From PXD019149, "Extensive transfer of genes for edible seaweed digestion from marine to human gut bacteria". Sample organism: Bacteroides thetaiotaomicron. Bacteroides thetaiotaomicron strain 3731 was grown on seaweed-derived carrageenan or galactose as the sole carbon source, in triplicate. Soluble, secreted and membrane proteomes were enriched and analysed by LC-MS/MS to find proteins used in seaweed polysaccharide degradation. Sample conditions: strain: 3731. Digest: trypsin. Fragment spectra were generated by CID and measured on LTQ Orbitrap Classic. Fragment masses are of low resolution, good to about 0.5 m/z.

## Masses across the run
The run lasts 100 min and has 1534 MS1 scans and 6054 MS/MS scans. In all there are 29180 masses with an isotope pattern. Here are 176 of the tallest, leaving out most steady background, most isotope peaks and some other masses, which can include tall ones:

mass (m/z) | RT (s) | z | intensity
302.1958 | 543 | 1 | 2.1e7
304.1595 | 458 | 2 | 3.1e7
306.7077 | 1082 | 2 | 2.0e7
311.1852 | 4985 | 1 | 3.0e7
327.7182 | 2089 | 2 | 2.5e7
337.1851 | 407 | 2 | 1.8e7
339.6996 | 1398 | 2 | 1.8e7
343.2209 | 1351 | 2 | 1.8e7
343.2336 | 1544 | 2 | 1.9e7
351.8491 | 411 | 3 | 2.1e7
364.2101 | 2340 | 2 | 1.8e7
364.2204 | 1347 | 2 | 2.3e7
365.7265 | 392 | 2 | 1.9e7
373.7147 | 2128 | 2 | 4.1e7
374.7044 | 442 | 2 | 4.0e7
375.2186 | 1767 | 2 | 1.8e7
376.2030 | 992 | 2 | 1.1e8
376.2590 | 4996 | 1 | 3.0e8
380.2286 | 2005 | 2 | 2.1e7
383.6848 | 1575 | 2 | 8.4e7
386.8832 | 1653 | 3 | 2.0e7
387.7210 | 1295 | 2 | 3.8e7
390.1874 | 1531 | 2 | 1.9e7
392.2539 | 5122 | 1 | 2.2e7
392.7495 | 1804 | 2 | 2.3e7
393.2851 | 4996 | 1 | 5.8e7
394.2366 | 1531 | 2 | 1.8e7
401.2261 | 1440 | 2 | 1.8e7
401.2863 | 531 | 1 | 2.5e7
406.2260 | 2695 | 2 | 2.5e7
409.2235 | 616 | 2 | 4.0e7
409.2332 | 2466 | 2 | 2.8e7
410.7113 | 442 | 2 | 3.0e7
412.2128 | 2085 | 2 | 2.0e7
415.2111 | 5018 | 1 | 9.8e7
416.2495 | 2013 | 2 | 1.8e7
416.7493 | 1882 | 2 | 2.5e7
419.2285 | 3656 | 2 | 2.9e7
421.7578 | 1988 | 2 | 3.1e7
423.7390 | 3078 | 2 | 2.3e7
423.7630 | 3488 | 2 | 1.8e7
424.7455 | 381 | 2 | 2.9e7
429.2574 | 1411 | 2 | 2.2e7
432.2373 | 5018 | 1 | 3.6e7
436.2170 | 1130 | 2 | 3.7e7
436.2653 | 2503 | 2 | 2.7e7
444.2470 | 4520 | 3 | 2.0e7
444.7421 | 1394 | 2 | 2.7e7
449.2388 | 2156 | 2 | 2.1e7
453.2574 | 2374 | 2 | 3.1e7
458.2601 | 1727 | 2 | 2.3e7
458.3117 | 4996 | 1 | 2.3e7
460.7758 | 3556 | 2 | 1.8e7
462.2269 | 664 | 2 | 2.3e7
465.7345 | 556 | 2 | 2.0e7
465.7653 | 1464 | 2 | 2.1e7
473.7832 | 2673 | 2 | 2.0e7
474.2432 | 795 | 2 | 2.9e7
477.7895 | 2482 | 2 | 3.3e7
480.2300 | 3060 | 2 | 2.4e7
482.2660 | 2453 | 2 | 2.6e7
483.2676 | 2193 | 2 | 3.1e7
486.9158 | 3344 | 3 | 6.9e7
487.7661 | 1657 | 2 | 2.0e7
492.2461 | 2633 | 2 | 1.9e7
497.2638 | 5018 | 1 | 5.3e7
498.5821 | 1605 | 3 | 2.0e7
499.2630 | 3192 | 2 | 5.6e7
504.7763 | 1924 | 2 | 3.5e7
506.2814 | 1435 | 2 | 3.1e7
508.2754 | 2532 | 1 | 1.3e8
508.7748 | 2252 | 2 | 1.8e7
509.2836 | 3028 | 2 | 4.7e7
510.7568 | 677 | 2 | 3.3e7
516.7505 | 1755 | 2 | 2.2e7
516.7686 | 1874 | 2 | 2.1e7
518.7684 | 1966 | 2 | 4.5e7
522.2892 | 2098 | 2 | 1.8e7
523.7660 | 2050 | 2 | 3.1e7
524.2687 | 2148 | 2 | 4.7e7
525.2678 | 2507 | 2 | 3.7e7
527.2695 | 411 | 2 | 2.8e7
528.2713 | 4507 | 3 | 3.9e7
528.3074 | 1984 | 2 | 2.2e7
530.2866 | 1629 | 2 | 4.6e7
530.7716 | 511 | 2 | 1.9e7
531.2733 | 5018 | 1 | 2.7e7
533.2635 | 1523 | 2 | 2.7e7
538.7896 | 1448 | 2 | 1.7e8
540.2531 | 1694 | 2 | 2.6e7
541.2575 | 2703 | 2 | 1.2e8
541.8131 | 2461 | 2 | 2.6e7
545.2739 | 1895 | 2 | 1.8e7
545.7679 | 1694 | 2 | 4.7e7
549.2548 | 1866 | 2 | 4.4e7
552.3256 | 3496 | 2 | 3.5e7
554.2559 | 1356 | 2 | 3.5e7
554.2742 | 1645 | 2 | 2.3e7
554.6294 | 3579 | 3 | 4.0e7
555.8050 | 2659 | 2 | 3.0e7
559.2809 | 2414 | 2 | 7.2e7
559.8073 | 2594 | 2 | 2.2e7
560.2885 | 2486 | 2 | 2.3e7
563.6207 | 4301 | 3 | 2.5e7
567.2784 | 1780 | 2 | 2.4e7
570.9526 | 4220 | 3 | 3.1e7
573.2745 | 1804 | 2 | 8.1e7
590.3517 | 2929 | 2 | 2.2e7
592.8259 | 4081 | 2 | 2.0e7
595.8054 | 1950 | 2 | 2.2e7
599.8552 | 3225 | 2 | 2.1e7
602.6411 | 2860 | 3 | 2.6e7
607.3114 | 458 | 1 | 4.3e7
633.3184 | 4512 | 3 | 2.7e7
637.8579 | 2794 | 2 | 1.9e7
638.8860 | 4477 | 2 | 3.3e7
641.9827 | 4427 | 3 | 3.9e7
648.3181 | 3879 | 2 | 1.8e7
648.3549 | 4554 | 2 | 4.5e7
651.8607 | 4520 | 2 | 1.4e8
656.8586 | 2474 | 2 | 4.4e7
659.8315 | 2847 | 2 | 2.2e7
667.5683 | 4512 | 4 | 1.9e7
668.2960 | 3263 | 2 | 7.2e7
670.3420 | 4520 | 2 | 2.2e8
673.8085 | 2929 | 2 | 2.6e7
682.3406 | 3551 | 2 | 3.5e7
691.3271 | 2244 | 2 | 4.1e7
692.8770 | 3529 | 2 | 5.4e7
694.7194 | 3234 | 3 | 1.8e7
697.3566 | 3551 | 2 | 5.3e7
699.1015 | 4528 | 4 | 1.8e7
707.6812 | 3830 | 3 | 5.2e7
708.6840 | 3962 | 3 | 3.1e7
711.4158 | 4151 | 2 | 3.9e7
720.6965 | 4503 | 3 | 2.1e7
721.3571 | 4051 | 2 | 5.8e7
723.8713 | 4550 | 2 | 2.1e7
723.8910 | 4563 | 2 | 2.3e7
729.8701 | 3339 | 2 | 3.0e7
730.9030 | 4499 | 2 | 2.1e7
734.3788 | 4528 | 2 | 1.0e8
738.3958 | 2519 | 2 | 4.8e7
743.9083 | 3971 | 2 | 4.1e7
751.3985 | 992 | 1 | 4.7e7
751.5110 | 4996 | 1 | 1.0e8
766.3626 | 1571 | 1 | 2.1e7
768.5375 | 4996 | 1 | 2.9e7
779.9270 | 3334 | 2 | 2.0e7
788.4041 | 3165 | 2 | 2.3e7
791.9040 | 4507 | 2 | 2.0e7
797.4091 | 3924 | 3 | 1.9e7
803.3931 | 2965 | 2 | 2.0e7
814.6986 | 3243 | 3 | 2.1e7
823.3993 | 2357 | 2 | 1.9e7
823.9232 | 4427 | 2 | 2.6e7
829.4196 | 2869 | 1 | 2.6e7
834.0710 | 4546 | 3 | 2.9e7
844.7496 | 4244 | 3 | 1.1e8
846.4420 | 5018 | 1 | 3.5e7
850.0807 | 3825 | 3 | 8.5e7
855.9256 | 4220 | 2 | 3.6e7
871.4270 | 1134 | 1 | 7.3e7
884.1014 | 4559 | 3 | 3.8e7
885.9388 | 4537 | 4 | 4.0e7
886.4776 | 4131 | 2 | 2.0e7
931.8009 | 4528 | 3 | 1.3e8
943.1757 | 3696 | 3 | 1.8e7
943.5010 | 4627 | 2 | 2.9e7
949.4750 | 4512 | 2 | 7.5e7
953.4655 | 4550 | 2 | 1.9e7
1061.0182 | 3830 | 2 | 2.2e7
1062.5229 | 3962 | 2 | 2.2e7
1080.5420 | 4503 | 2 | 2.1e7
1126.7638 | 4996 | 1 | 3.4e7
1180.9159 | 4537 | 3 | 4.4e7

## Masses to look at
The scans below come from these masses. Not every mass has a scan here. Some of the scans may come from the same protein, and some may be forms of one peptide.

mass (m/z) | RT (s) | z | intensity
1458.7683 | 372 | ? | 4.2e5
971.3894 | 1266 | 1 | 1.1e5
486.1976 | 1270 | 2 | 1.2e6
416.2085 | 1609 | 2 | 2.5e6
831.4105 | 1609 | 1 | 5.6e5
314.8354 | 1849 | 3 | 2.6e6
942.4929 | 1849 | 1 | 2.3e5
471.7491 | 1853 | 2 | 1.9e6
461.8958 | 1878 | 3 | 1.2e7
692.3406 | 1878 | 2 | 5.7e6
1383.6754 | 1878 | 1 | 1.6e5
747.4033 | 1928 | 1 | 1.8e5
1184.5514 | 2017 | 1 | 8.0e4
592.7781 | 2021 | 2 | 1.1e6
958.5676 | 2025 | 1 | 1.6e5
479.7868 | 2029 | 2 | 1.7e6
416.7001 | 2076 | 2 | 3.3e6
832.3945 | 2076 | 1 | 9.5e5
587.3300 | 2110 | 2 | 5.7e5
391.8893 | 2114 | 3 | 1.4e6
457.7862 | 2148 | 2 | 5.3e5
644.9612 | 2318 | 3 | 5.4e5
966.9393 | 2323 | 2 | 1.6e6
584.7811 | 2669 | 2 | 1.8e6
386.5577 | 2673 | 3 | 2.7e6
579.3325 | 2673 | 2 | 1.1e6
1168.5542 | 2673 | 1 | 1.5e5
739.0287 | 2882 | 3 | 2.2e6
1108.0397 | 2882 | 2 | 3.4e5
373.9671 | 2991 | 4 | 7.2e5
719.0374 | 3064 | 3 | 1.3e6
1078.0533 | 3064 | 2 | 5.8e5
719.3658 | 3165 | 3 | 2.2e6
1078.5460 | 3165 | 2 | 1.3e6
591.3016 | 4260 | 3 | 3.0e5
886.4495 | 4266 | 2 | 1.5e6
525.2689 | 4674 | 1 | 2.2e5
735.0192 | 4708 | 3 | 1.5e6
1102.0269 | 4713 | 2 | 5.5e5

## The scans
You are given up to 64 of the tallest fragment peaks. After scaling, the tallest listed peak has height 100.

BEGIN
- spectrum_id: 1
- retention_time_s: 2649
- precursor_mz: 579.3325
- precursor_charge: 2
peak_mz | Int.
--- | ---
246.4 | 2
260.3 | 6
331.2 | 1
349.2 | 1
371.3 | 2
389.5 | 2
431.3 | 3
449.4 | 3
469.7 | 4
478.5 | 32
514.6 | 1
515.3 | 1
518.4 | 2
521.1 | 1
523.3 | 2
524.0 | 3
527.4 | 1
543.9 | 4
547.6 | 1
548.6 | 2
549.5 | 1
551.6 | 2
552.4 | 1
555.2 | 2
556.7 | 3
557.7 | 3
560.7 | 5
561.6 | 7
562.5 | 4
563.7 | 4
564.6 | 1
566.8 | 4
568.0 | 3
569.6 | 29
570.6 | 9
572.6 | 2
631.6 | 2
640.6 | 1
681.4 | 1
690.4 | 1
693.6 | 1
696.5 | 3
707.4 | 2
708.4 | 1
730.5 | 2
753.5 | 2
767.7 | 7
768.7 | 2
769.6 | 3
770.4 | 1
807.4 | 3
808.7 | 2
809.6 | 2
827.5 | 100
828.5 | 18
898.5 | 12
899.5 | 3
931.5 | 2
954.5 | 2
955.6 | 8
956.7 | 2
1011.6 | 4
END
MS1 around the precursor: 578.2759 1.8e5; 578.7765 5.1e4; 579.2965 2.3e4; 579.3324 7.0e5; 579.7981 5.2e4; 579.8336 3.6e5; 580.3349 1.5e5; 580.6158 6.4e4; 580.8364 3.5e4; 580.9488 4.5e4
Proposed peptide: AMKPVLEELK [0.99]
Matched peaks: y(2) = 260.3; y(4) = 518.4; y(5) = 631.6; y(7) = 827.5; y(8) = 955.6; y(8)²⁺ = 478.5; y(9)²⁺ = 543.9; b(7) = 769.6; b(8) = 898.5; b(9) = 1011.6; y(3)-H2O = 371.3; y(7)-H2O = 809.6; b(7) iso1 = 770.4; y(7) iso1 = 828.5; b(8) iso1 = 899.5; y(8) iso1 = 956.7

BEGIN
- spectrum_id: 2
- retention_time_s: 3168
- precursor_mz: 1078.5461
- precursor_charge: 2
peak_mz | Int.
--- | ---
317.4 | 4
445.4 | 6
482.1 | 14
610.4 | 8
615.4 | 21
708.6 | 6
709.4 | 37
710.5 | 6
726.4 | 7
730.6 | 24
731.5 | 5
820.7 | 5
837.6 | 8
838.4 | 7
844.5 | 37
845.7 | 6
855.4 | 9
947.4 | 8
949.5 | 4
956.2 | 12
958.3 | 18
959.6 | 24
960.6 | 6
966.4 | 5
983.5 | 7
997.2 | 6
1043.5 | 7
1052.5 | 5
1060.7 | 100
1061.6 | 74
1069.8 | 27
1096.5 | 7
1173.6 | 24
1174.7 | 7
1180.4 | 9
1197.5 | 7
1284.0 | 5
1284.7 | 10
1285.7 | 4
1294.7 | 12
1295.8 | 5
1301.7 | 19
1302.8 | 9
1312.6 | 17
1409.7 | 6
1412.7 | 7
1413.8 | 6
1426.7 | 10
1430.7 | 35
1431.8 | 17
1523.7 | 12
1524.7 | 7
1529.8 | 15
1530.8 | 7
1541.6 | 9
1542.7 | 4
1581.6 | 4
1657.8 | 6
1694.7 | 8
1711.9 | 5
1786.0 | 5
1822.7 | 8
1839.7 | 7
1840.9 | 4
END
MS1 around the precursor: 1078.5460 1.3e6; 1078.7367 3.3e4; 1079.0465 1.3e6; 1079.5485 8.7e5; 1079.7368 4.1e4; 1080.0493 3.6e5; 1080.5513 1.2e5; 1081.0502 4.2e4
Proposed peptide: QIEGAQVEQITDNN(deam)GLQAVK [0.99]
Matched peaks: y(3) = 317.4; y(4) = 445.4; y(6) = 615.4; y(7) = 730.6; y(8) = 844.5; y(9) = 959.6; y(10) = 1060.7; y(11) = 1173.6; y(12) = 1301.7; y(13) = 1430.7; y(14) = 1529.8; y(15) = 1657.8; y(17) = 1786.0; y(18)²⁺ = 958.3; b(7) = 726.4; b(8) = 855.4; b(9) = 983.5; b(10) = 1096.5; b(11) = 1197.5; b(12) = 1312.6; b(13) = 1426.7; b(14) = 1541.6; b(17) = 1839.7; y(10)-NH3 = 1043.5; y(13)-H2O = 1412.7; b(5)-NH3 = 482.1; b(6)-NH3 = 610.4; b(7)-NH3 = 709.4; b(8)-H2O = 837.6; b(9)-NH3 = 966.4; b(12)-H2O = 1294.7; b(13)-NH3 = 1409.7; b(14)-H2O = 1523.7; b(15)-NH3 = 1581.6; b(16)-NH3 = 1694.7; y(12)-NH3 or a(12) = 1284.7; prec-H2O²⁺ = 1069.8; b(7)-NH3 iso1 = 710.5; y(7) iso1 = 731.5; y(8) iso1 = 845.7; y(9) iso1 = 960.6; y(10) iso1 = 1061.6; y(11) iso1 = 1174.7; y(12) iso1 = 1302.8; y(13) iso1 = 1431.8; y(14) iso1 = 1530.8; b(14) iso1 = 1542.7; b(17) iso1 = 1840.9

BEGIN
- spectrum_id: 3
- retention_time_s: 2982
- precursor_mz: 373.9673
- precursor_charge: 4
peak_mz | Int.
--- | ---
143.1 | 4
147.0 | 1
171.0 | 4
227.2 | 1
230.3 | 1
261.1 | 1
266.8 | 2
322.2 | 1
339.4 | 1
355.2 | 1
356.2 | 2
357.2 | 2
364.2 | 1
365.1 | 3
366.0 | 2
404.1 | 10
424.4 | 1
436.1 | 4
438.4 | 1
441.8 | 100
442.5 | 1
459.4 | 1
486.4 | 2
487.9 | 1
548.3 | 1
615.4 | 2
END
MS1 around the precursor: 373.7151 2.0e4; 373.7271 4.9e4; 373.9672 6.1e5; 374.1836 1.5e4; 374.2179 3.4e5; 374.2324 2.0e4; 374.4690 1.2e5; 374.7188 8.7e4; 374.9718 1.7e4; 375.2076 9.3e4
Proposed peptide: GLLNHPLTDSGLKK [0.80]
Matched peaks: y(5)²⁺ = 266.8; y(11)³⁺ = 404.1; y(12)³⁺ = 441.8; b(2) = 171.0; a(2) = 143.1

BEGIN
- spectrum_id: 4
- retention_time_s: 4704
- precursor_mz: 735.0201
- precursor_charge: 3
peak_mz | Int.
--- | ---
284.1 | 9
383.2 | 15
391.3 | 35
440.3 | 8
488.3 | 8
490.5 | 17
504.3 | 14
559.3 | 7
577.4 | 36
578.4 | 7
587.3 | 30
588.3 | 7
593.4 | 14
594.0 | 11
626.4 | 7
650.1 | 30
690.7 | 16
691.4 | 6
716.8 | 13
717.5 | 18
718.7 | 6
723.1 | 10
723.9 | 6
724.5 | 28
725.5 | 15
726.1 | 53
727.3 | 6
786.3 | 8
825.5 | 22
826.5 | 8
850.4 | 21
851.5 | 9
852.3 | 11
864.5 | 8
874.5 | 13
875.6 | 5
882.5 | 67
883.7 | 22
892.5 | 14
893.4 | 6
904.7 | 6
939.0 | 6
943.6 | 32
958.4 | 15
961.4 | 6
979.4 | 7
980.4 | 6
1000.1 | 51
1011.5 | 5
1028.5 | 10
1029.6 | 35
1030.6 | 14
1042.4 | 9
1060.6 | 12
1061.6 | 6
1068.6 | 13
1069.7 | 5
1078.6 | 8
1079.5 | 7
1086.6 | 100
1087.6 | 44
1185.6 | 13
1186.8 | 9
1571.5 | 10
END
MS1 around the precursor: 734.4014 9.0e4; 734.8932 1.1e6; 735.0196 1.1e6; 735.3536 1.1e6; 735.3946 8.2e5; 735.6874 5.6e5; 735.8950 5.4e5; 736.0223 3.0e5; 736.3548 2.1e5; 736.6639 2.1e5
Proposed peptide: NEMENLVDEIAAEIKGEIGE [0.90]
Matched peaks: y(8) = 874.5; b(14) = 1571.5; b(14)²⁺ = 786.3; b(17)²⁺ = 943.6; b(18)²⁺ = 1000.1; b(19)²⁺ = 1028.5; y(5) or b(4) = 504.3; y(16)²⁺ or b(15)²⁺ = 850.4; y(8) iso1 = 875.6

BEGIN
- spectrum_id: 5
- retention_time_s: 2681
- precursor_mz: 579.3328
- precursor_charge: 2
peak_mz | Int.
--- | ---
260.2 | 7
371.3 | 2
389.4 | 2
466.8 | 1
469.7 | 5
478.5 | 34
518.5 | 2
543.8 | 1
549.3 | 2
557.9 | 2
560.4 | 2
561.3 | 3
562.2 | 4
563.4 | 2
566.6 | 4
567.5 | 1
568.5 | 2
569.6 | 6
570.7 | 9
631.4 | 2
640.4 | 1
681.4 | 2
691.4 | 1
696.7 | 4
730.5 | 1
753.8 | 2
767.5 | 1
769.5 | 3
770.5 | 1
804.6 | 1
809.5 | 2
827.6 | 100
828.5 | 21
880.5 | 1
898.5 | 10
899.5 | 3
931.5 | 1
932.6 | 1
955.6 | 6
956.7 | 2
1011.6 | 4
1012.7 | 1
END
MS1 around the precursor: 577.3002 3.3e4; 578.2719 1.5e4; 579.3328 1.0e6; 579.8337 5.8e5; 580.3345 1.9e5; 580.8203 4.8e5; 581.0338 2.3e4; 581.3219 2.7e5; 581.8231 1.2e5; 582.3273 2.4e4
Same precursor as scan 1. Shared peaks include scan 1's b(7), b(8), b(9), y(2), y(5), y(7), y(8) and y(8)²⁺.
Proposed peptide: AMKPVLEELK [0.99]
Matched peaks: y(2) = 260.2; y(5) = 631.4; y(7) = 827.6; y(8) = 955.6; y(8)²⁺ = 478.5; b(7) = 769.5; b(8) = 898.5; b(9) = 1011.6; y(3)-H2O = 371.3; y(7)-H2O = 809.5; prec-H2O²⁺ = 570.7; b(7) iso1 = 770.5; y(7) iso1 = 828.5; b(8) iso1 = 899.5; y(8) iso1 = 956.7; b(9) iso1 = 1012.7

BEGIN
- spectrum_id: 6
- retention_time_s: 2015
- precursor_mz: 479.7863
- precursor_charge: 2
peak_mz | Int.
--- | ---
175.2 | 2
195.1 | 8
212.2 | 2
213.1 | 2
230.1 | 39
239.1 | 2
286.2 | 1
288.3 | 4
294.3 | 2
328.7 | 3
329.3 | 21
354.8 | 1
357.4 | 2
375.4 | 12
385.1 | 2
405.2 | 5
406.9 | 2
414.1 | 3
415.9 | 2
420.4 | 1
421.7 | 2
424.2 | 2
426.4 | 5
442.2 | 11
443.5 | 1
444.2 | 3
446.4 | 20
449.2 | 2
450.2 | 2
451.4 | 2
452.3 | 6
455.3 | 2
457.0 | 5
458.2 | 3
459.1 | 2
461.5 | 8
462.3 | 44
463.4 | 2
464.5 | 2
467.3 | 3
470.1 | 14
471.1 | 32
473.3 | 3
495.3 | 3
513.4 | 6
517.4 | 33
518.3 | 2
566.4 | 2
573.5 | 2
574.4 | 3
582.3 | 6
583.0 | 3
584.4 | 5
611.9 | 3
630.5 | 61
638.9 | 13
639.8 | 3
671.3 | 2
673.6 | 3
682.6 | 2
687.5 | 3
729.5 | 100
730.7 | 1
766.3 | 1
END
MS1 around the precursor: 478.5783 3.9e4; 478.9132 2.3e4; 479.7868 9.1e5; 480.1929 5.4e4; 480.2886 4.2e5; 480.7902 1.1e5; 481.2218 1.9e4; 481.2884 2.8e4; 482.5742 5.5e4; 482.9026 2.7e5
Proposed peptide: TQVLAASIR [0.99]
Matched peaks: y(2) = 288.3; y(3) = 375.4; y(4) = 446.4; y(5) = 517.4; y(6) = 630.5; y(7) = 729.5; b(2) = 230.1; b(3) = 329.3; b(4) = 442.2; b(5) = 513.4; b(6) = 584.4; b(5)-H2O = 495.3; prec-H2O²⁺ = 471.1; y(5) iso1 = 518.3

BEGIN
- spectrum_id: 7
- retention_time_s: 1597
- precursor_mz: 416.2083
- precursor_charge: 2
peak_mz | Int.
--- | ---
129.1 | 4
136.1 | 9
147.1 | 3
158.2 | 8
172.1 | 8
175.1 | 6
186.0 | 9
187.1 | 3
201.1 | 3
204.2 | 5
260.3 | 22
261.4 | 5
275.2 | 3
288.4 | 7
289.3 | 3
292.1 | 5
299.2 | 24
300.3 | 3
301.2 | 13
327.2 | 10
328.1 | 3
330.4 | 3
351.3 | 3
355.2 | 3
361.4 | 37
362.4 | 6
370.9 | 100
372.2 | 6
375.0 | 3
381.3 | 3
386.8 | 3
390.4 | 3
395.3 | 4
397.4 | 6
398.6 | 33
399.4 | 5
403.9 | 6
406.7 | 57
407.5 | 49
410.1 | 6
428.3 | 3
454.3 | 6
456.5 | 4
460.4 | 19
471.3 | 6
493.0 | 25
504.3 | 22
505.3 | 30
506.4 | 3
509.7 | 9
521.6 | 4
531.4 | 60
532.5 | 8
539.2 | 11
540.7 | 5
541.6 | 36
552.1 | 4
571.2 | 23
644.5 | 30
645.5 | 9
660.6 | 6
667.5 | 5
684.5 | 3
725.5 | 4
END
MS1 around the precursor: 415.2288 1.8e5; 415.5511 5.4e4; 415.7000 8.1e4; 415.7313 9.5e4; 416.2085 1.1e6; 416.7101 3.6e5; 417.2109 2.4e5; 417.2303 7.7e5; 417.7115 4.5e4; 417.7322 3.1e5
Proposed peptide: NGEAVWR [0.98]
Matched peaks: y(1) = 175.1; y(2) = 361.4; y(3) = 460.4; y(4) = 531.4; y(5) = 660.6; b(2) = 172.1; b(3) = 301.2; b(4) = 372.2; b(5) = 471.3; y(1)-NH3 = 158.2; b(4)-NH3 = 355.2; b(5)-NH3 = 454.3; prec-H2O²⁺ = 406.7; y(2) iso1 = 362.4; y(4) iso1 = 532.5

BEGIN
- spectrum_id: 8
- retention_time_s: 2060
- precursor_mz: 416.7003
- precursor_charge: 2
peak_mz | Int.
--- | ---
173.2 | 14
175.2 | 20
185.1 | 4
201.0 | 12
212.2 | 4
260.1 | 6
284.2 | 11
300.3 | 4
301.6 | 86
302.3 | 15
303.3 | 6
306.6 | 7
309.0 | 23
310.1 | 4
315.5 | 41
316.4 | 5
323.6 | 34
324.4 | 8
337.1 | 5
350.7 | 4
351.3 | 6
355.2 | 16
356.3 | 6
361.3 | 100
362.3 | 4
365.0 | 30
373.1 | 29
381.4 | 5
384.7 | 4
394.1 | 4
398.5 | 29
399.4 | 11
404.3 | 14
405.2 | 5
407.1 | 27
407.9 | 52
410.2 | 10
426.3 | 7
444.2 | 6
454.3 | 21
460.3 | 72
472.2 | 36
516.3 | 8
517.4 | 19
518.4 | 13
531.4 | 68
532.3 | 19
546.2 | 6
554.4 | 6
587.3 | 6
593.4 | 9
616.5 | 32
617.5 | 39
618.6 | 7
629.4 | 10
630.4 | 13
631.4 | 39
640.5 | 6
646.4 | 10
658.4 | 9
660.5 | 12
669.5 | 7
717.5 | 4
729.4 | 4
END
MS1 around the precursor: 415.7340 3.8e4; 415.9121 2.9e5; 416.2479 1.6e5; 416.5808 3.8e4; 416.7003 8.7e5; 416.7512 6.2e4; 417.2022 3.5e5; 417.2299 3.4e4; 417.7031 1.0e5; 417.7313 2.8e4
Relative to scan 7, this peptide measures about 0.98 Da heavier. The peaks in common include scan 7's y(1), y(2), y(3), y(4) and y(5).
Proposed peptide: N(deam)GEAVWR [0.99]
Matched peaks: y(1) = 175.2; y(2) = 361.3; y(3) = 460.3; y(4) = 531.4; y(5) = 660.5; y(6) = 717.5; b(2) = 173.2; b(3) = 302.3; b(4) = 373.1; b(5) = 472.2; b(6) = 658.4; b(3)-H2O = 284.2; b(4)-H2O = 355.2; b(5)-H2O = 454.3; b(6)-H2O = 640.5; prec-H2O²⁺ = 407.9; y(2) iso1 = 362.3; y(4) iso1 = 532.3

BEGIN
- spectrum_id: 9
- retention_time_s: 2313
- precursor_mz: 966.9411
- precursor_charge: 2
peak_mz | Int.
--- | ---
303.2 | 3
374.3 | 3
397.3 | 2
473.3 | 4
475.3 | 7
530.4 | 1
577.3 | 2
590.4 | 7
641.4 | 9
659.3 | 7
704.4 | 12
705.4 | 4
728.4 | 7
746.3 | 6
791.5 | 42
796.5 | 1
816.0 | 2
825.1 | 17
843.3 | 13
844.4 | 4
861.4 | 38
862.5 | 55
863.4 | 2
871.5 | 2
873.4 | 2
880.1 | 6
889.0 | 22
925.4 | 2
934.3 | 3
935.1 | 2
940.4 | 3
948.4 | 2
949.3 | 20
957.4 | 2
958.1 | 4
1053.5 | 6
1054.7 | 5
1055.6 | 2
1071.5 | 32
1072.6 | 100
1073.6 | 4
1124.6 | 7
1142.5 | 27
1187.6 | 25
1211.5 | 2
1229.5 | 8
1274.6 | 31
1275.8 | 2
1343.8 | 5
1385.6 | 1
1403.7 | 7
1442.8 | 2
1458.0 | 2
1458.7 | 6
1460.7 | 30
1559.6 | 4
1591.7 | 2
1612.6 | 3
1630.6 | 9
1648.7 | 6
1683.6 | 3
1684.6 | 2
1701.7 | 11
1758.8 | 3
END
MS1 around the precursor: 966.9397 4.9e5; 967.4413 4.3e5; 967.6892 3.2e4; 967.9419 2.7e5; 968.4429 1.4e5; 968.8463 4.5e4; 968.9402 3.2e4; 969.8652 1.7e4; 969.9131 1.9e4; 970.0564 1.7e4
Proposed peptide: GVQGMGESDPIASNDTAAGR [0.99]
Matched peaks: y(3) = 303.2; y(4) = 374.3; y(5) = 475.3; y(6) = 590.4; y(7) = 704.4; y(8) = 791.5; y(9) = 862.5; y(11) = 1072.6; y(12) = 1187.6; y(13) = 1274.6; y(14) = 1403.7; y(15) = 1460.7; y(16) = 1591.7; y(17) = 1648.7; y(17)²⁺ = 825.1; y(18)²⁺ = 889.0; b(5) = 473.3; b(7) = 659.3; b(8) = 746.3; b(9) = 861.4; b(11) = 1071.5; b(12) = 1142.5; b(13) = 1229.5; b(14) = 1343.8; b(15) = 1458.7; b(16) = 1559.6; b(17) = 1630.6; b(18) = 1701.7; b(7)-H2O = 641.4; b(8)-H2O = 728.4; b(9)-H2O = 843.3; b(10)-H2O = 940.4; b(11)-H2O = 1053.5; b(12)-H2O = 1124.6; b(13)-H2O = 1211.5; b(17)-H2O = 1612.6; prec-H2O²⁺ = 958.1; y(7) iso1 = 705.4; y(9) iso1 = 863.4; y(11) iso1 = 1073.6; y(13) iso1 = 1275.8

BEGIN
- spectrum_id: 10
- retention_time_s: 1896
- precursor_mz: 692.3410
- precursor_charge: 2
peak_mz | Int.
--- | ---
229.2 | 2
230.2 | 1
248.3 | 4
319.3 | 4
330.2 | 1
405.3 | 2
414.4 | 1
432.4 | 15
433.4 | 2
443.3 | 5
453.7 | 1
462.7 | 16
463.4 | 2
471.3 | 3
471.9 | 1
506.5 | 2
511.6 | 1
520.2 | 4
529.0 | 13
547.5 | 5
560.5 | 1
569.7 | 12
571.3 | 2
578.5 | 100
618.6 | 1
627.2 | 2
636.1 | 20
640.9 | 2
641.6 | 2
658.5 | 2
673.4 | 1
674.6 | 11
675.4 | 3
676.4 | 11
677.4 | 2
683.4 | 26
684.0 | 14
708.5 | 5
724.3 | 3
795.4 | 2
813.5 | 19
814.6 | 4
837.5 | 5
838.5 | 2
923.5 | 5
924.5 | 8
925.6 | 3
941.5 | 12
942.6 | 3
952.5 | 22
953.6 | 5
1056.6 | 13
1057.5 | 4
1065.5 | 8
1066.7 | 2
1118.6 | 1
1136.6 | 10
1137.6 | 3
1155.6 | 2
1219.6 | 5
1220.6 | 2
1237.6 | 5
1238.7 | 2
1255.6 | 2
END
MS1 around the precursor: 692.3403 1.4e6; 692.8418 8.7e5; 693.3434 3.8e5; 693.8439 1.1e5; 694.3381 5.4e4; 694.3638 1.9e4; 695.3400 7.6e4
Proposed peptide: IDVDQHEDLATK [0.99]
Matched peaks: y(2) = 248.3; y(3) = 319.3; y(4) = 432.4; y(5) = 547.5; y(6) = 676.4; y(7) = 813.5; y(8) = 941.5; y(8)²⁺ = 471.3; y(9) = 1056.6; y(9)²⁺ = 529.0; y(10) = 1155.6; y(10)²⁺ = 578.5; y(11)²⁺ = 636.1; b(2) = 229.2; b(4) = 443.3; b(5) = 571.3; b(6) = 708.5; b(7) = 837.5; b(8) = 952.5; b(9) = 1065.5; b(10) = 1136.6; b(11) = 1237.6; y(8)-H2O = 923.5; b(10)-H2O = 1118.6; b(11)-H2O = 1219.6; y(8)-NH3 or a(8) = 924.5; prec-H2O²⁺ = 683.4; y(4) iso1 = 433.4; y(6) iso1 = 677.4; y(7) iso1 = 814.6; b(7) iso1 = 838.5; y(8) iso1 = 942.6; b(8) iso1 = 953.6; y(9) iso1 = 1057.5; b(9) iso1 = 1066.7; b(11) iso1 = 1238.7

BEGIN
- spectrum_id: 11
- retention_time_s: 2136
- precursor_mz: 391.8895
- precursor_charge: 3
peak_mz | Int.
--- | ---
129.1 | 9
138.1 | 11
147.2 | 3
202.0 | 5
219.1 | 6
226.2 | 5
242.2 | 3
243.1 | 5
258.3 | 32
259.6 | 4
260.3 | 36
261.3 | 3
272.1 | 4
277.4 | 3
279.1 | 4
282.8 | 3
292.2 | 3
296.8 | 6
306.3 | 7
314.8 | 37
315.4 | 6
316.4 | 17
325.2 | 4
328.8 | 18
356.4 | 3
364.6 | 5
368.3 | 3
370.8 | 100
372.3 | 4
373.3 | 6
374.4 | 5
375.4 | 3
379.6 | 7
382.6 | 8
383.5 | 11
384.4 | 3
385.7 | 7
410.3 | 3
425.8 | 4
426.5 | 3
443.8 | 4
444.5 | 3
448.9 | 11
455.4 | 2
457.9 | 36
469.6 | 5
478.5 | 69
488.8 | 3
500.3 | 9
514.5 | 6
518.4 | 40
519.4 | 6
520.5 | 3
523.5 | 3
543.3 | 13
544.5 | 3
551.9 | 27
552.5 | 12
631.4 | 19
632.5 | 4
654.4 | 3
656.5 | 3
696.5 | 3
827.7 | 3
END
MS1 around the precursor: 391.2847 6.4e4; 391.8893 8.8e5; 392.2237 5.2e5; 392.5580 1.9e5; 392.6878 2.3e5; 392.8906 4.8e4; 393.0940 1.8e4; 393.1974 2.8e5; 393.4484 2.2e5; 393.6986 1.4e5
Against scan 5, the neutral mass is about 16.00 Da heavier. The peaks in common include that scan's y(2), y(5) and y(8)²⁺.
Proposed peptide: AM(ox)KPVLEELK [0.99]
Matched peaks: y(1) = 147.2; y(2) = 260.3; y(4) = 518.4; y(5) = 631.4; y(5)²⁺ = 316.4; y(8)²⁺ = 478.5; y(9)²⁺ = 551.9; b(2) = 219.1; b(5) = 543.3; b(5)²⁺ = 272.1; b(6) = 656.5; b(6)²⁺ = 328.8; b(8)²⁺ = 457.9; b(9)²⁺ = 514.5; y(1)-H2O = 129.1; y(2)-H2O = 242.2; y(4)-H2O = 500.3; b(8)-H2O²⁺ = 448.9; y(4) iso1 = 519.4; y(5) iso1 = 632.5

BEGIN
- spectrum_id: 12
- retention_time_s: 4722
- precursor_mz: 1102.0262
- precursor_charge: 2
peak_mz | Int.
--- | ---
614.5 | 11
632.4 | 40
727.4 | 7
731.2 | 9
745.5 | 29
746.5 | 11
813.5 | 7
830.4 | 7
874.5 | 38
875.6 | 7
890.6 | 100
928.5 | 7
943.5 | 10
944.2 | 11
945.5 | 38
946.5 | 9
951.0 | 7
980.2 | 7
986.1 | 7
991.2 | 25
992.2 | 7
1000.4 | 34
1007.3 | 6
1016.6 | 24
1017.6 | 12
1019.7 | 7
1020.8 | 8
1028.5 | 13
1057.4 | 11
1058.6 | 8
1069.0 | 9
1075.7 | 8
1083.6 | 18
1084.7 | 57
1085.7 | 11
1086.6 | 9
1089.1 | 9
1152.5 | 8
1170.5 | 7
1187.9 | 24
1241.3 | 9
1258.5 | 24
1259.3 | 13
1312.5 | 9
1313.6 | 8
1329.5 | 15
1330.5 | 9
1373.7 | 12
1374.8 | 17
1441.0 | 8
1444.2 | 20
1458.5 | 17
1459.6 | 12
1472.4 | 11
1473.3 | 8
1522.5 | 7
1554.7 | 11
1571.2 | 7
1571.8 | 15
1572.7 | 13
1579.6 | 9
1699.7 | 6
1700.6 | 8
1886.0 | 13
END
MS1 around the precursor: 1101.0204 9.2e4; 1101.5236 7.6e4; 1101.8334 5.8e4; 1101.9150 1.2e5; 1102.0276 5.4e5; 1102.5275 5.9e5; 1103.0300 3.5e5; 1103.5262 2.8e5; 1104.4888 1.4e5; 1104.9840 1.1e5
The same neutral mass as scan 4, at another charge and at about the same time. Recurring here: scan 4's b(14), b(17)²⁺, b(18)²⁺ and y(8).
Proposed peptide: NEMENLVDEIAAEIKGEIGE [0.99]
Matched peaks: y(6) = 632.4; y(7) = 745.5; y(8) = 874.5; y(10) = 1016.6; y(13) = 1373.7; b(6) = 731.2; b(7) = 830.4; b(12) = 1329.5; b(13) = 1458.5; b(14) = 1571.8; b(17) = 1886.0; b(17)²⁺ = 943.5; b(18)²⁺ = 1000.4; y(6)-H2O = 614.5; y(7)-H2O = 727.4; b(7)-NH3 = 813.5; b(9)-NH3 = 1057.4; b(10)-NH3 = 1170.5; b(12)-NH3 = 1312.5; b(14)-NH3 = 1554.7; y(9) or b(8) = 945.5; b(11) or y(12) = 1258.5; y(7) iso1 = 746.5; y(8) iso1 = 875.6; y(10) iso1 = 1017.6; b(12)-NH3 iso1 = 1313.6; b(12) iso1 = 1330.5; b(13) iso1 = 1459.6; b(14) iso1 = 1572.7

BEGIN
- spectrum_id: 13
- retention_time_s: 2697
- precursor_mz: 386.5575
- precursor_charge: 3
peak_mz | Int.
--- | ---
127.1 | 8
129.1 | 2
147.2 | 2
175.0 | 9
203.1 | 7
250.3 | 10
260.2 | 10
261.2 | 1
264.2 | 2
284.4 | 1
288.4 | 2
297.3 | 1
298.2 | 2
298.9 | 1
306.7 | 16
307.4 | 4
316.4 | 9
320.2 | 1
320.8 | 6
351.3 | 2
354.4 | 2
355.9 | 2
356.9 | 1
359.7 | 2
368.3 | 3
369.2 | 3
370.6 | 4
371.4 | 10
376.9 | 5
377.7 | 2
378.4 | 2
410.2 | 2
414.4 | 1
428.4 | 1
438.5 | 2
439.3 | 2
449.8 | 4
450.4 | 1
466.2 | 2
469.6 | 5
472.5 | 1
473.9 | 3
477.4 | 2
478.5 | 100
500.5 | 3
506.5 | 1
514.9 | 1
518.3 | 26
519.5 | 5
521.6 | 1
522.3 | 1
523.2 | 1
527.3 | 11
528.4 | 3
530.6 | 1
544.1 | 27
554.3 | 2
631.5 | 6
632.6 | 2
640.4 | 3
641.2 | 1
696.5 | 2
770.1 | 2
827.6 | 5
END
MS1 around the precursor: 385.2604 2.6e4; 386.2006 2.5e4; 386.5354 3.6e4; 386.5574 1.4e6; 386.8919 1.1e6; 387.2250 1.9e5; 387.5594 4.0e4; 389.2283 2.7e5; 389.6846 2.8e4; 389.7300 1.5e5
Same neutral mass as scan 1, in a different charge state. The peaks in common include scan 1's y(2), y(4), y(7), y(8)²⁺ and y(9)²⁺.
Proposed peptide: AMKPVLEELK [0.99]
Matched peaks: y(1) = 147.2; y(2) = 260.2; y(4) = 518.3; y(5)²⁺ = 316.4; y(7) = 827.6; y(8)²⁺ = 478.5; y(9)²⁺ = 544.1; b(2) = 203.1; b(5) = 527.3; b(5)²⁺ = 264.2; b(6) = 640.4; b(6)²⁺ = 320.8; b(8)²⁺ = 449.8; y(1)-H2O = 129.1; a(2) = 175.0; y(4) iso1 = 519.5; b(5) iso1 = 528.4; b(6) iso1 = 641.2

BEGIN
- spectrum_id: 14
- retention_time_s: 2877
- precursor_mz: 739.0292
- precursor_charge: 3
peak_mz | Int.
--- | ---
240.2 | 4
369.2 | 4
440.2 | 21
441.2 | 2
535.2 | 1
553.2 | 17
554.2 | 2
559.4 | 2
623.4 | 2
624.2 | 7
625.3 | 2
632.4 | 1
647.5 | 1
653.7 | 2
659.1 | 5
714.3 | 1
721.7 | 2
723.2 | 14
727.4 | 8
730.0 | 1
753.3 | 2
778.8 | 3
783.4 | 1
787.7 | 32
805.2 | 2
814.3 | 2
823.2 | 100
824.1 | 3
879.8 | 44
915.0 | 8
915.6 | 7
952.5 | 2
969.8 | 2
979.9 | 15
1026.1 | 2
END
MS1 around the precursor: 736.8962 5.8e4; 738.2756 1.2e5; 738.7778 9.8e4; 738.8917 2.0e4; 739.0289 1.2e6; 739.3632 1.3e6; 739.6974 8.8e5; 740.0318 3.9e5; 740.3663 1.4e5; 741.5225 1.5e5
Proposed peptide: EQEALAEQAQEDKLENEIK [0.99]
Matched peaks: y(9)²⁺ = 559.4; y(10)²⁺ = 623.4; y(11)²⁺ = 659.1; y(12)²⁺ = 723.2; y(13)²⁺ = 787.7; y(14)²⁺ = 823.2; y(15)²⁺ = 879.8; y(16)²⁺ = 915.0; y(17)²⁺ = 979.9; b(2)-H2O = 240.2; b(3)-H2O = 369.2; b(4)-H2O = 440.2; b(5)-H2O = 553.2; b(6)-H2O = 624.2; b(5)-H2O iso1 = 554.2; b(6)-H2O iso1 = 625.3

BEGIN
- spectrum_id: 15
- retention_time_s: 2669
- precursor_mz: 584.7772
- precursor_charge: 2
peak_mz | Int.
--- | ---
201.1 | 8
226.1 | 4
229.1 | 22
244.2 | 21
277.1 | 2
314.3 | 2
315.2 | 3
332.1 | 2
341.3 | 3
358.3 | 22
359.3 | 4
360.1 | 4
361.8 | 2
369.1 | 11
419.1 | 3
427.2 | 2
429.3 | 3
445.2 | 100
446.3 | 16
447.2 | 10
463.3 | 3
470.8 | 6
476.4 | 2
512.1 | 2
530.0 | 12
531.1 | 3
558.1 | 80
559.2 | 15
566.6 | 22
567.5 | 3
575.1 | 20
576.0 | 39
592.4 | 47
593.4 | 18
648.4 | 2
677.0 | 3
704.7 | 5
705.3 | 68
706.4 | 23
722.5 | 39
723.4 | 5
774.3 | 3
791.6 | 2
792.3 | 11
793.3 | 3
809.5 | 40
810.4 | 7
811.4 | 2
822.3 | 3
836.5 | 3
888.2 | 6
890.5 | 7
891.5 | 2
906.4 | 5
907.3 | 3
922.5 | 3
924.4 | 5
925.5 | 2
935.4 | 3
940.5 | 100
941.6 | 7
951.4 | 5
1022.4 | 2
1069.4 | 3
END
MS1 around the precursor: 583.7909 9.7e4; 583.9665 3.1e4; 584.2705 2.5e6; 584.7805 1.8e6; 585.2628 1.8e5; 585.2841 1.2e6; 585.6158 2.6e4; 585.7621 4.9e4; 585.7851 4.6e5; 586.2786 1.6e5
Proposed peptide: VEMSPYDLSK [0.90]; or ESDMLFSNPK selected as M+1 [0.05]
Different peptides fit this precursor.
Matched peaks (best match): y(6) = 722.5; y(7) = 809.5; y(8) = 940.5; y(8)²⁺ = 470.8; b(2) = 229.1; b(3) = 360.1; b(4) = 447.2; b(7) = 822.3; b(8) = 935.4; b(9) = 1022.4; y(4)-NH3 = 445.2; y(8)-H2O = 922.5; b(4)-H2O = 429.3; a(2) = 201.1; a(3) = 332.1; prec-H2O²⁺ = 576.0; y(4)-NH3 iso1 = 446.3; y(6) iso1 = 723.4; y(7) iso1 = 810.4; y(8) iso1 = 941.6

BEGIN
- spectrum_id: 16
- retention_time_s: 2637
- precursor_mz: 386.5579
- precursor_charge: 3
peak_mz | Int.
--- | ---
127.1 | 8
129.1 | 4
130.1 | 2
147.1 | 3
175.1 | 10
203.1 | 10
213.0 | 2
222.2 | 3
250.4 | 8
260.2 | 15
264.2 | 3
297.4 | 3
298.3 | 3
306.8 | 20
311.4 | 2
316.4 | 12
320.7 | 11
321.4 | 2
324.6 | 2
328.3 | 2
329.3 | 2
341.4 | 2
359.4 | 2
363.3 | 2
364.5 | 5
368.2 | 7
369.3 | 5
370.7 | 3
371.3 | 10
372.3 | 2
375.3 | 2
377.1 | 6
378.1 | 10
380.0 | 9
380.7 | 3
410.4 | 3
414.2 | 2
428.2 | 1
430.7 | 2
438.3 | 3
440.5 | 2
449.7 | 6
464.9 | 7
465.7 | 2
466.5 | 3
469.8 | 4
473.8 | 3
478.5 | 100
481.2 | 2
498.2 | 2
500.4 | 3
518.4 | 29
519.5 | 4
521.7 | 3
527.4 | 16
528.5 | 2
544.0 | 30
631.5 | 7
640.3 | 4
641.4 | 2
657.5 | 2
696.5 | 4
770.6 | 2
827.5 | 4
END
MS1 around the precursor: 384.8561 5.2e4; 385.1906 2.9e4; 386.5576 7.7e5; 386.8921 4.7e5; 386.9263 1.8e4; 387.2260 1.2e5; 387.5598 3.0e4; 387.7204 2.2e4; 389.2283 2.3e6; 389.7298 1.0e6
Same neutral mass as scan 5, in a different charge state. The peaks in common include that scan's y(2), y(5), y(7) and y(8)²⁺.
Proposed peptide: AMKPVLEELK [0.99]
Matched peaks: y(1) = 147.1; y(2) = 260.2; y(4) = 518.4; y(5) = 631.5; y(5)²⁺ = 316.4; y(7) = 827.5; y(8)²⁺ = 478.5; y(9)²⁺ = 544.0; b(2) = 203.1; b(5) = 527.4; b(5)²⁺ = 264.2; b(6) = 640.3; b(6)²⁺ = 320.7; y(1)-H2O = 129.1; y(3)-H2O = 371.3; y(4)-H2O = 500.4; a(2) = 175.1; y(3)-H2O iso1 = 372.3; y(4) iso1 = 519.5; b(5) iso1 = 528.5; b(6) iso1 = 641.4

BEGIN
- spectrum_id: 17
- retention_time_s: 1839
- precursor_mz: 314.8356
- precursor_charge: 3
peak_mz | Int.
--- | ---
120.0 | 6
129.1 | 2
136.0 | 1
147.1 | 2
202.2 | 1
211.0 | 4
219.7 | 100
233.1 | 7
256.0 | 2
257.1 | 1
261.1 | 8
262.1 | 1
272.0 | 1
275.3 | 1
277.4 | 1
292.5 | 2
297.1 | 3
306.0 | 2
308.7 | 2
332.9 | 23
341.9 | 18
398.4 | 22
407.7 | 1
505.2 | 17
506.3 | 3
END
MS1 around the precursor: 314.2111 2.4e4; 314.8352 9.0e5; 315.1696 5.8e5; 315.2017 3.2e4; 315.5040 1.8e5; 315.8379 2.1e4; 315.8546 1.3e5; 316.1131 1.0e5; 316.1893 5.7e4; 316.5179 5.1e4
Proposed peptide: FLEDYKK [0.99]
Matched peaks: y(1) = 147.1; y(3)²⁺ = 219.7; y(5)²⁺ = 341.9; y(6)²⁺ = 398.4; b(2) = 261.1; b(4) = 505.2; y(1)-H2O = 129.1; y(5)-H2O²⁺ = 332.9; a(2) = 233.1; b(4) iso1 = 506.3

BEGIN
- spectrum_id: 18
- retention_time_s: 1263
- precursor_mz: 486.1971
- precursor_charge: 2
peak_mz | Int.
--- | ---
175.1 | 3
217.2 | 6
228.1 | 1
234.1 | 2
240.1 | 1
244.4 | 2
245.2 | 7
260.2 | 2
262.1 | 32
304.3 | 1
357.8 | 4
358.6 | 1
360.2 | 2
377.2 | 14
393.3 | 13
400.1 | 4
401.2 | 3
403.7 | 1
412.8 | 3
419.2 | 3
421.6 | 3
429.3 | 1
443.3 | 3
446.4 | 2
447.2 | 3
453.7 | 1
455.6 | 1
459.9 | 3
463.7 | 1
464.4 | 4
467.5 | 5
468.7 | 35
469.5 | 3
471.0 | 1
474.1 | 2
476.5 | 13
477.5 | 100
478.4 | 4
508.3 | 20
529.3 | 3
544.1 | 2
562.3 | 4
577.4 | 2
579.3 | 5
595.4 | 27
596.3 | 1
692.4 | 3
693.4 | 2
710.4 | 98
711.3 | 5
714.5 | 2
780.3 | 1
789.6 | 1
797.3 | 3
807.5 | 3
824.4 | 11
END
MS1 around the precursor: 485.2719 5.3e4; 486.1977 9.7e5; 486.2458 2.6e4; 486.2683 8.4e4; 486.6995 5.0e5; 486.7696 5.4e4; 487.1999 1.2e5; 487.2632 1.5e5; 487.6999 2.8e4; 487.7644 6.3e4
Proposed peptide: FNDSDMSR [0.99]
Matched peaks: y(1) = 175.1; y(3) = 393.3; y(4) = 508.3; y(5) = 595.4; y(6) = 710.4; y(7) = 824.4; y(7)²⁺ = 412.8; b(3) = 377.2; b(5) = 579.3; b(7) = 797.3; y(7)-NH3 = 807.5; b(3)-NH3 = 360.2; b(4)-NH3 = 447.2; b(5)-NH3 = 562.3; y(2) or b(2) = 262.1; prec-H2O²⁺ = 477.5; y(5) iso1 = 596.3; y(6) iso1 = 711.3

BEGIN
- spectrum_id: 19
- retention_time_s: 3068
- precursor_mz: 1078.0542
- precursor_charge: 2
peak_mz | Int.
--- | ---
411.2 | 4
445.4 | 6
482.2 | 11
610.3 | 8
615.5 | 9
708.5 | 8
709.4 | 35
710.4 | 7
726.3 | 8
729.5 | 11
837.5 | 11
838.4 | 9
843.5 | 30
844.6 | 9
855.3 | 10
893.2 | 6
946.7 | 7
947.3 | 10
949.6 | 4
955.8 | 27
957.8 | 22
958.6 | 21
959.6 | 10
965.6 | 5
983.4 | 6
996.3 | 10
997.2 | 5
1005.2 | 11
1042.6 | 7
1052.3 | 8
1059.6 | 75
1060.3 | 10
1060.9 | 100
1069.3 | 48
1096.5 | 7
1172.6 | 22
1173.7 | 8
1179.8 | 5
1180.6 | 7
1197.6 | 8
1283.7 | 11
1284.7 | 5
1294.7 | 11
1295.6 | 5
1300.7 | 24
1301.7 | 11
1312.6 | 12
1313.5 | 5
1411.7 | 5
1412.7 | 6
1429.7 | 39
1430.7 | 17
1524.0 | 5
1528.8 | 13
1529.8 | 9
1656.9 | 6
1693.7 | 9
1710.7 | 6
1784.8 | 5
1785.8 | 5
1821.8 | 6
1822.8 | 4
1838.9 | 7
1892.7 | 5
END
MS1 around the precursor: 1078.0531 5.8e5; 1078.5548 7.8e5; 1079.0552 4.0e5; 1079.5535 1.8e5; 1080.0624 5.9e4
Compared with scan 2, the neutral mass is about 0.98 Da lighter. Shared peaks include scan 2's b(7), b(8), b(9), b(10), b(11), b(12), y(4) and y(6).
Proposed peptide: QIEGAQVEQITDNNGLQAVK [0.99]
Matched peaks: y(4) = 445.4; y(6) = 615.5; y(7) = 729.5; y(8) = 843.5; y(10) = 1059.6; y(11) = 1172.6; y(12) = 1300.7; y(13) = 1429.7; y(14) = 1528.8; y(15) = 1656.9; y(17)²⁺ = 893.2; y(18)²⁺ = 957.8; b(7) = 726.3; b(8) = 855.3; b(9) = 983.4; b(10) = 1096.5; b(11) = 1197.6; b(12) = 1312.6; b(17) = 1838.9; y(10)-NH3 = 1042.6; y(12)-NH3 = 1283.7; y(13)-H2O = 1411.7; y(13)-NH3 = 1412.7; y(19)-H2O²⁺ = 1005.2; b(4)-NH3 = 411.2; b(5)-NH3 = 482.2; b(6)-NH3 = 610.3; b(7)-H2O = 708.5; b(7)-NH3 = 709.4; b(8)-H2O = 837.5; b(9)-H2O = 965.6; b(11)-NH3 = 1180.6; b(12)-H2O = 1294.7; b(16)-NH3 = 1693.7; b(17)-NH3 = 1821.8; prec-H2O²⁺ = 1069.3; b(7)-NH3 iso1 = 710.4; y(8) iso1 = 844.6; y(11) iso1 = 1173.7; y(12) iso1 = 1301.7; b(12) iso1 = 1313.5; y(13) iso1 = 1430.7; y(14) iso1 = 1529.8; b(17)-NH3 iso1 = 1822.8

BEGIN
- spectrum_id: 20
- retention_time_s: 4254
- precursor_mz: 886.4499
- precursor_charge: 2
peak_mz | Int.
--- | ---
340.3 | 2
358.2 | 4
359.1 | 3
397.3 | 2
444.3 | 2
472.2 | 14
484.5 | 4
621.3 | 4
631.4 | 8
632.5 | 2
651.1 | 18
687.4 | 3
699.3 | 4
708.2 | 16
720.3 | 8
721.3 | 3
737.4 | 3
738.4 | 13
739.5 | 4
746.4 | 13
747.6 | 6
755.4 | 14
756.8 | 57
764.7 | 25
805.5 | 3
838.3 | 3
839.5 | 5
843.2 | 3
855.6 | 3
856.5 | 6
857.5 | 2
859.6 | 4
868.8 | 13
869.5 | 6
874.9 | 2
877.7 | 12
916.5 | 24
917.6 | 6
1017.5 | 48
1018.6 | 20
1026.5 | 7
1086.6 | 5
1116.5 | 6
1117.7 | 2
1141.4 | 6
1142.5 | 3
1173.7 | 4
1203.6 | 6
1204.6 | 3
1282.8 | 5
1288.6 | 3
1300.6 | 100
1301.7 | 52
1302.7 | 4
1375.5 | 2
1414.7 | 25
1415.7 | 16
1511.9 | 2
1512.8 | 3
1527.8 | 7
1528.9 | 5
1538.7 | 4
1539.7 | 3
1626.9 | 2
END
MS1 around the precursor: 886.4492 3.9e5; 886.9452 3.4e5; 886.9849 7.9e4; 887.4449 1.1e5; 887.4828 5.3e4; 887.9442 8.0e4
Proposed peptide: MILNPSVTGLDFSYSK [0.99]
Matched peaks: y(3) = 397.3; y(5) = 631.4; y(6) = 746.4; y(8) = 916.5; y(9) = 1017.5; y(10) = 1116.5; y(11) = 1203.6; y(12) = 1300.6; y(12)²⁺ = 651.1; y(13) = 1414.7; y(13)²⁺ = 708.2; y(14) = 1527.8; y(14)²⁺ = 764.7; b(3) = 358.2; b(4) = 472.2; b(7) = 755.4; b(8) = 856.5; b(10) = 1026.5; b(12) = 1288.6; b(14) = 1538.7; y(12)-H2O = 1282.8; b(3)-H2O = 340.3; b(7)-H2O = 737.4; b(7)-NH3 = 738.4; b(8)-NH3 = 839.5; a(4) = 444.3; prec-H2O²⁺ = 877.7; y(5) iso1 = 632.5; b(7)-NH3 iso1 = 739.5; b(8) iso1 = 857.5; y(8) iso1 = 917.6; y(9) iso1 = 1018.6; y(10) iso1 = 1117.7; y(11) iso1 = 1204.6; y(12) iso1 = 1301.7; y(13) iso1 = 1415.7; y(14) iso1 = 1528.9; b(14) iso1 = 1539.7

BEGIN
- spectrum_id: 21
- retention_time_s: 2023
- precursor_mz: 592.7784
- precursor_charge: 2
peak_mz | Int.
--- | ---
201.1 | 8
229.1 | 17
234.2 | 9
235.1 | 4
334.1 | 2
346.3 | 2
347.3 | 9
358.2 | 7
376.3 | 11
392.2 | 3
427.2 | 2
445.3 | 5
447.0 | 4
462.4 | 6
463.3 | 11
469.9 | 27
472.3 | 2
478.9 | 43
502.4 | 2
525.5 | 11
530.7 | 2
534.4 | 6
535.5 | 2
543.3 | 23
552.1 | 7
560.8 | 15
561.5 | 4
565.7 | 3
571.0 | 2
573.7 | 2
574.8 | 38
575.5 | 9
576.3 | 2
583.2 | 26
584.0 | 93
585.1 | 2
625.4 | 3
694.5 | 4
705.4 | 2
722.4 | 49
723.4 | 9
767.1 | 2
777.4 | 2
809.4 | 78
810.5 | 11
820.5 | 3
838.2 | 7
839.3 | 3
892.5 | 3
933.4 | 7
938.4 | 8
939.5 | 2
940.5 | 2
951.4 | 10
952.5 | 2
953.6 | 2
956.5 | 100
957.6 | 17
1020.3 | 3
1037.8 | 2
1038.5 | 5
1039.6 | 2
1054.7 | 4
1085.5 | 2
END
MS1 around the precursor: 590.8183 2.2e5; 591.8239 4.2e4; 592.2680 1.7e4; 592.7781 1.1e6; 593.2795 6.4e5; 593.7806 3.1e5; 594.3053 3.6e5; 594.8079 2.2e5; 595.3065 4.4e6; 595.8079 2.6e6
Against scan 15, the neutral mass is about 16.00 Da heavier. Recurring here: that scan's b(2), y(6) and y(7). Shifted by that mass: that scan's b(3) to 376.3, b(4) to 463.3, b(7) to 838.2, b(8) to 951.4, b(9) to 1038.5.
Proposed peptide: VEM(ox)SPYDLSK [0.99]
Matched peaks: y(2) = 234.2; y(3) = 347.3; y(4) = 462.4; y(5) = 625.4; y(6) = 722.4; y(7) = 809.4; y(8) = 956.5; y(8)²⁺ = 478.9; y(9)²⁺ = 543.3; b(2) = 229.1; b(3) = 376.3; b(4) = 463.3; b(7) = 838.2; b(8) = 951.4; b(9) = 1038.5; y(8)-H2O = 938.4; y(8)-H2O²⁺ = 469.9; b(3)-H2O = 358.2; b(8)-H2O = 933.4; a(2) = 201.1; prec-H2O²⁺ = 584.0; y(7) iso1 = 810.5; b(7) iso1 = 839.3; b(8) iso1 = 952.5; y(8) iso1 = 957.6; b(9) iso1 = 1039.6

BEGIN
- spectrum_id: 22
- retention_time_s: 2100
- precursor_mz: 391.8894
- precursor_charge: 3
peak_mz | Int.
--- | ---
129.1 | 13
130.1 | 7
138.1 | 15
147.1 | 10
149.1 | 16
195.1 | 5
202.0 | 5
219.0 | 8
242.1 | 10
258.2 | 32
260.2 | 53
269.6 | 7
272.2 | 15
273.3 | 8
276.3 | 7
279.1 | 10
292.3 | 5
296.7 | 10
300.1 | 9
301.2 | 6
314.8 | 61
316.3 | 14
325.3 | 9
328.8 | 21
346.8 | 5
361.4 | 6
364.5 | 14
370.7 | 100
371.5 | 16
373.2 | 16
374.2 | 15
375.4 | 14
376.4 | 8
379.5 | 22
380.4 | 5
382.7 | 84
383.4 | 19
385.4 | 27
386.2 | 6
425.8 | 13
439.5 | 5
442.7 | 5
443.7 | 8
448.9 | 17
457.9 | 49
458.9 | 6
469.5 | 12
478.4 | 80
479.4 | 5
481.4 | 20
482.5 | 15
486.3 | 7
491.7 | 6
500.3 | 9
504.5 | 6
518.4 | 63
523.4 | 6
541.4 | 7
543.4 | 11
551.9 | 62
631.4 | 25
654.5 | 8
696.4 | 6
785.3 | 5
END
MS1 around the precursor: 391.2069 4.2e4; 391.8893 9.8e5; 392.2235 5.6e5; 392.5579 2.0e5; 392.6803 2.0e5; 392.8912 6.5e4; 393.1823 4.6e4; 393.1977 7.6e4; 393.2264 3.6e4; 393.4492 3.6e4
Same precursor as scan 11. The peaks in common include scan 11's b(8)²⁺, y(1), y(2), y(4), y(5), y(5)²⁺, y(8)²⁺ and y(9)²⁺.
Proposed peptide: AM(ox)KPVLEELK [0.99]
Matched peaks: y(1) = 147.1; y(2) = 260.2; y(3)²⁺ = 195.1; y(4) = 518.4; y(5) = 631.4; y(5)²⁺ = 316.3; y(8)²⁺ = 478.4; y(9)²⁺ = 551.9; b(2) = 219.0; b(5)²⁺ = 272.2; b(6)²⁺ = 328.8; b(7) = 785.3; b(8)²⁺ = 457.9; y(1)-H2O = 129.1; y(4)-H2O = 500.3; b(8)-H2O²⁺ = 448.9

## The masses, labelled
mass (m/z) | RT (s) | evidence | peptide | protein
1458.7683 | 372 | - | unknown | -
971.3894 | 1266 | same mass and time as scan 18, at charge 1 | FNDSDMSR | Outer membrane beta-barrel protein (A0A0N7I9R7)
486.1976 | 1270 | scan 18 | FNDSDMSR | Outer membrane beta-barrel protein (A0A0N7I9R7)
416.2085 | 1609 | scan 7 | NGEAVWR | Thioredoxin (A0A174P8T7)
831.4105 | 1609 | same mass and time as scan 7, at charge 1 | NGEAVWR | Thioredoxin (A0A174P8T7)
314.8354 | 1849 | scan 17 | FLEDYKK | tal
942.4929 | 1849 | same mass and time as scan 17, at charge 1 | FLEDYKK | tal
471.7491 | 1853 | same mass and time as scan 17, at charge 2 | FLEDYKK | tal
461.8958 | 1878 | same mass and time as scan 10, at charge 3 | IDVDQHEDLATK | Thioredoxin (A0A174P8T7)
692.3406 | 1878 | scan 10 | IDVDQHEDLATK | Thioredoxin (A0A174P8T7)
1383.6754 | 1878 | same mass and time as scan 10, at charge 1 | IDVDQHEDLATK | Thioredoxin (A0A174P8T7)
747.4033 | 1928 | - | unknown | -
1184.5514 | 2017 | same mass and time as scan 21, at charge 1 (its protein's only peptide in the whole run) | VEM(ox)SPYDLSK | infA (rests on one peptide)
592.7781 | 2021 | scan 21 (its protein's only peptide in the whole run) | VEM(ox)SPYDLSK | infA (rests on one peptide)
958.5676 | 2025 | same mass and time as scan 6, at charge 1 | TQVLAASIR | tal
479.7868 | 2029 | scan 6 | TQVLAASIR | tal
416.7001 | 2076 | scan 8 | N(deam)GEAVWR | Thioredoxin (A0A174P8T7)
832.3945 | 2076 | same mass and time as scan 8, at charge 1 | N(deam)GEAVWR | Thioredoxin (A0A174P8T7)
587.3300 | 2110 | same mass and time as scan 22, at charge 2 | AM(ox)KPVLEELK | Thioredoxin (A0A174P8T7)
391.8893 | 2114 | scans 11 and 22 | AM(ox)KPVLEELK | Thioredoxin (A0A174P8T7)
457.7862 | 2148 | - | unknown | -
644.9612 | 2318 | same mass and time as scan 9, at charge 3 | GVQGMGESDPIASNDTAAGR | OmpA family protein (A0A415LZ68)
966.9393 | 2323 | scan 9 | GVQGMGESDPIASNDTAAGR | OmpA family protein (A0A415LZ68)
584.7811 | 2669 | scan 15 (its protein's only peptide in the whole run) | VEMSPYDLSK | infA (rests on one peptide)
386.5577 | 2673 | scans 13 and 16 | AMKPVLEELK | Thioredoxin (A0A174P8T7)
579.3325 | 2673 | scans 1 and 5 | AMKPVLEELK | Thioredoxin (A0A174P8T7)
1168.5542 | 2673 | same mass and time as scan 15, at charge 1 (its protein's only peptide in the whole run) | VEMSPYDLSK | infA (rests on one peptide)
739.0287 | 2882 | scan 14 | EQEALAEQAQEDKLENEIK | PUR family DNA/RNA-binding protein (A0AB38U7G6)
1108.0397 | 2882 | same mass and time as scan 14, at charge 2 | EQEALAEQAQEDKLENEIK | PUR family DNA/RNA-binding protein (A0AB38U7G6)
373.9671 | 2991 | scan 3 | GLLNHPLTDSGLKK (uncertain) | tal, if the peptide is right
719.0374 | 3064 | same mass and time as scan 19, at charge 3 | QIEGAQVEQITDNNGLQAVK | OmpA family protein (A0A415LZ68)
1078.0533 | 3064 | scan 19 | QIEGAQVEQITDNNGLQAVK | OmpA family protein (A0A415LZ68)
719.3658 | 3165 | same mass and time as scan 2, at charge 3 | QIEGAQVEQITDNN(deam)GLQAVK | OmpA family protein (A0A415LZ68)
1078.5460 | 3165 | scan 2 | QIEGAQVEQITDNN(deam)GLQAVK | OmpA family protein (A0A415LZ68)
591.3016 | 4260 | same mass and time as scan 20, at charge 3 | MILNPSVTGLDFSYSK | Outer membrane beta-barrel protein (A0A0N7I9R7)
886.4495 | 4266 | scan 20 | MILNPSVTGLDFSYSK | Outer membrane beta-barrel protein (A0A0N7I9R7)
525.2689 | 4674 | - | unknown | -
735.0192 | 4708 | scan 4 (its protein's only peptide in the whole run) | NEMENLVDEIAAEIKGEIGE | Gas vesicle protein (A0A0P0FMX8) (rests on one peptide)
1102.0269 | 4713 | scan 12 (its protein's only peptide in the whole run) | NEMENLVDEIAAEIKGEIGE | Gas vesicle protein (A0A0P0FMX8) (rests on one peptide)

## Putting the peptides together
- Scans 1, 5, 7, 8, 10, 11, 13, 16 and 22: 3 peptides of Thioredoxin (ERS852557_01063, A0A174P8T7). These scans cover residues 28-37, 49-60 and 74-80 of its 99 residues.
- Scans 2, 9 and 19: 2 peptides of OmpA family protein (DW011_15625, A0A415LZ68). These scans cover residues 113-132 and 222-241 of its 266 residues.
- Scans 6 and 17: 2 peptides of Probable transaldolase (tal, Q8A767). These scans cover residues 162-170 and 209-215 of its 218 residues. Scan 3 may belong here too.
- Scans 18 and 20: 2 peptides of Outer membrane beta-barrel protein (DW011_16180, A0A0N7I9R7). These scans cover residues 26-41 and 143-150 of its 161 residues.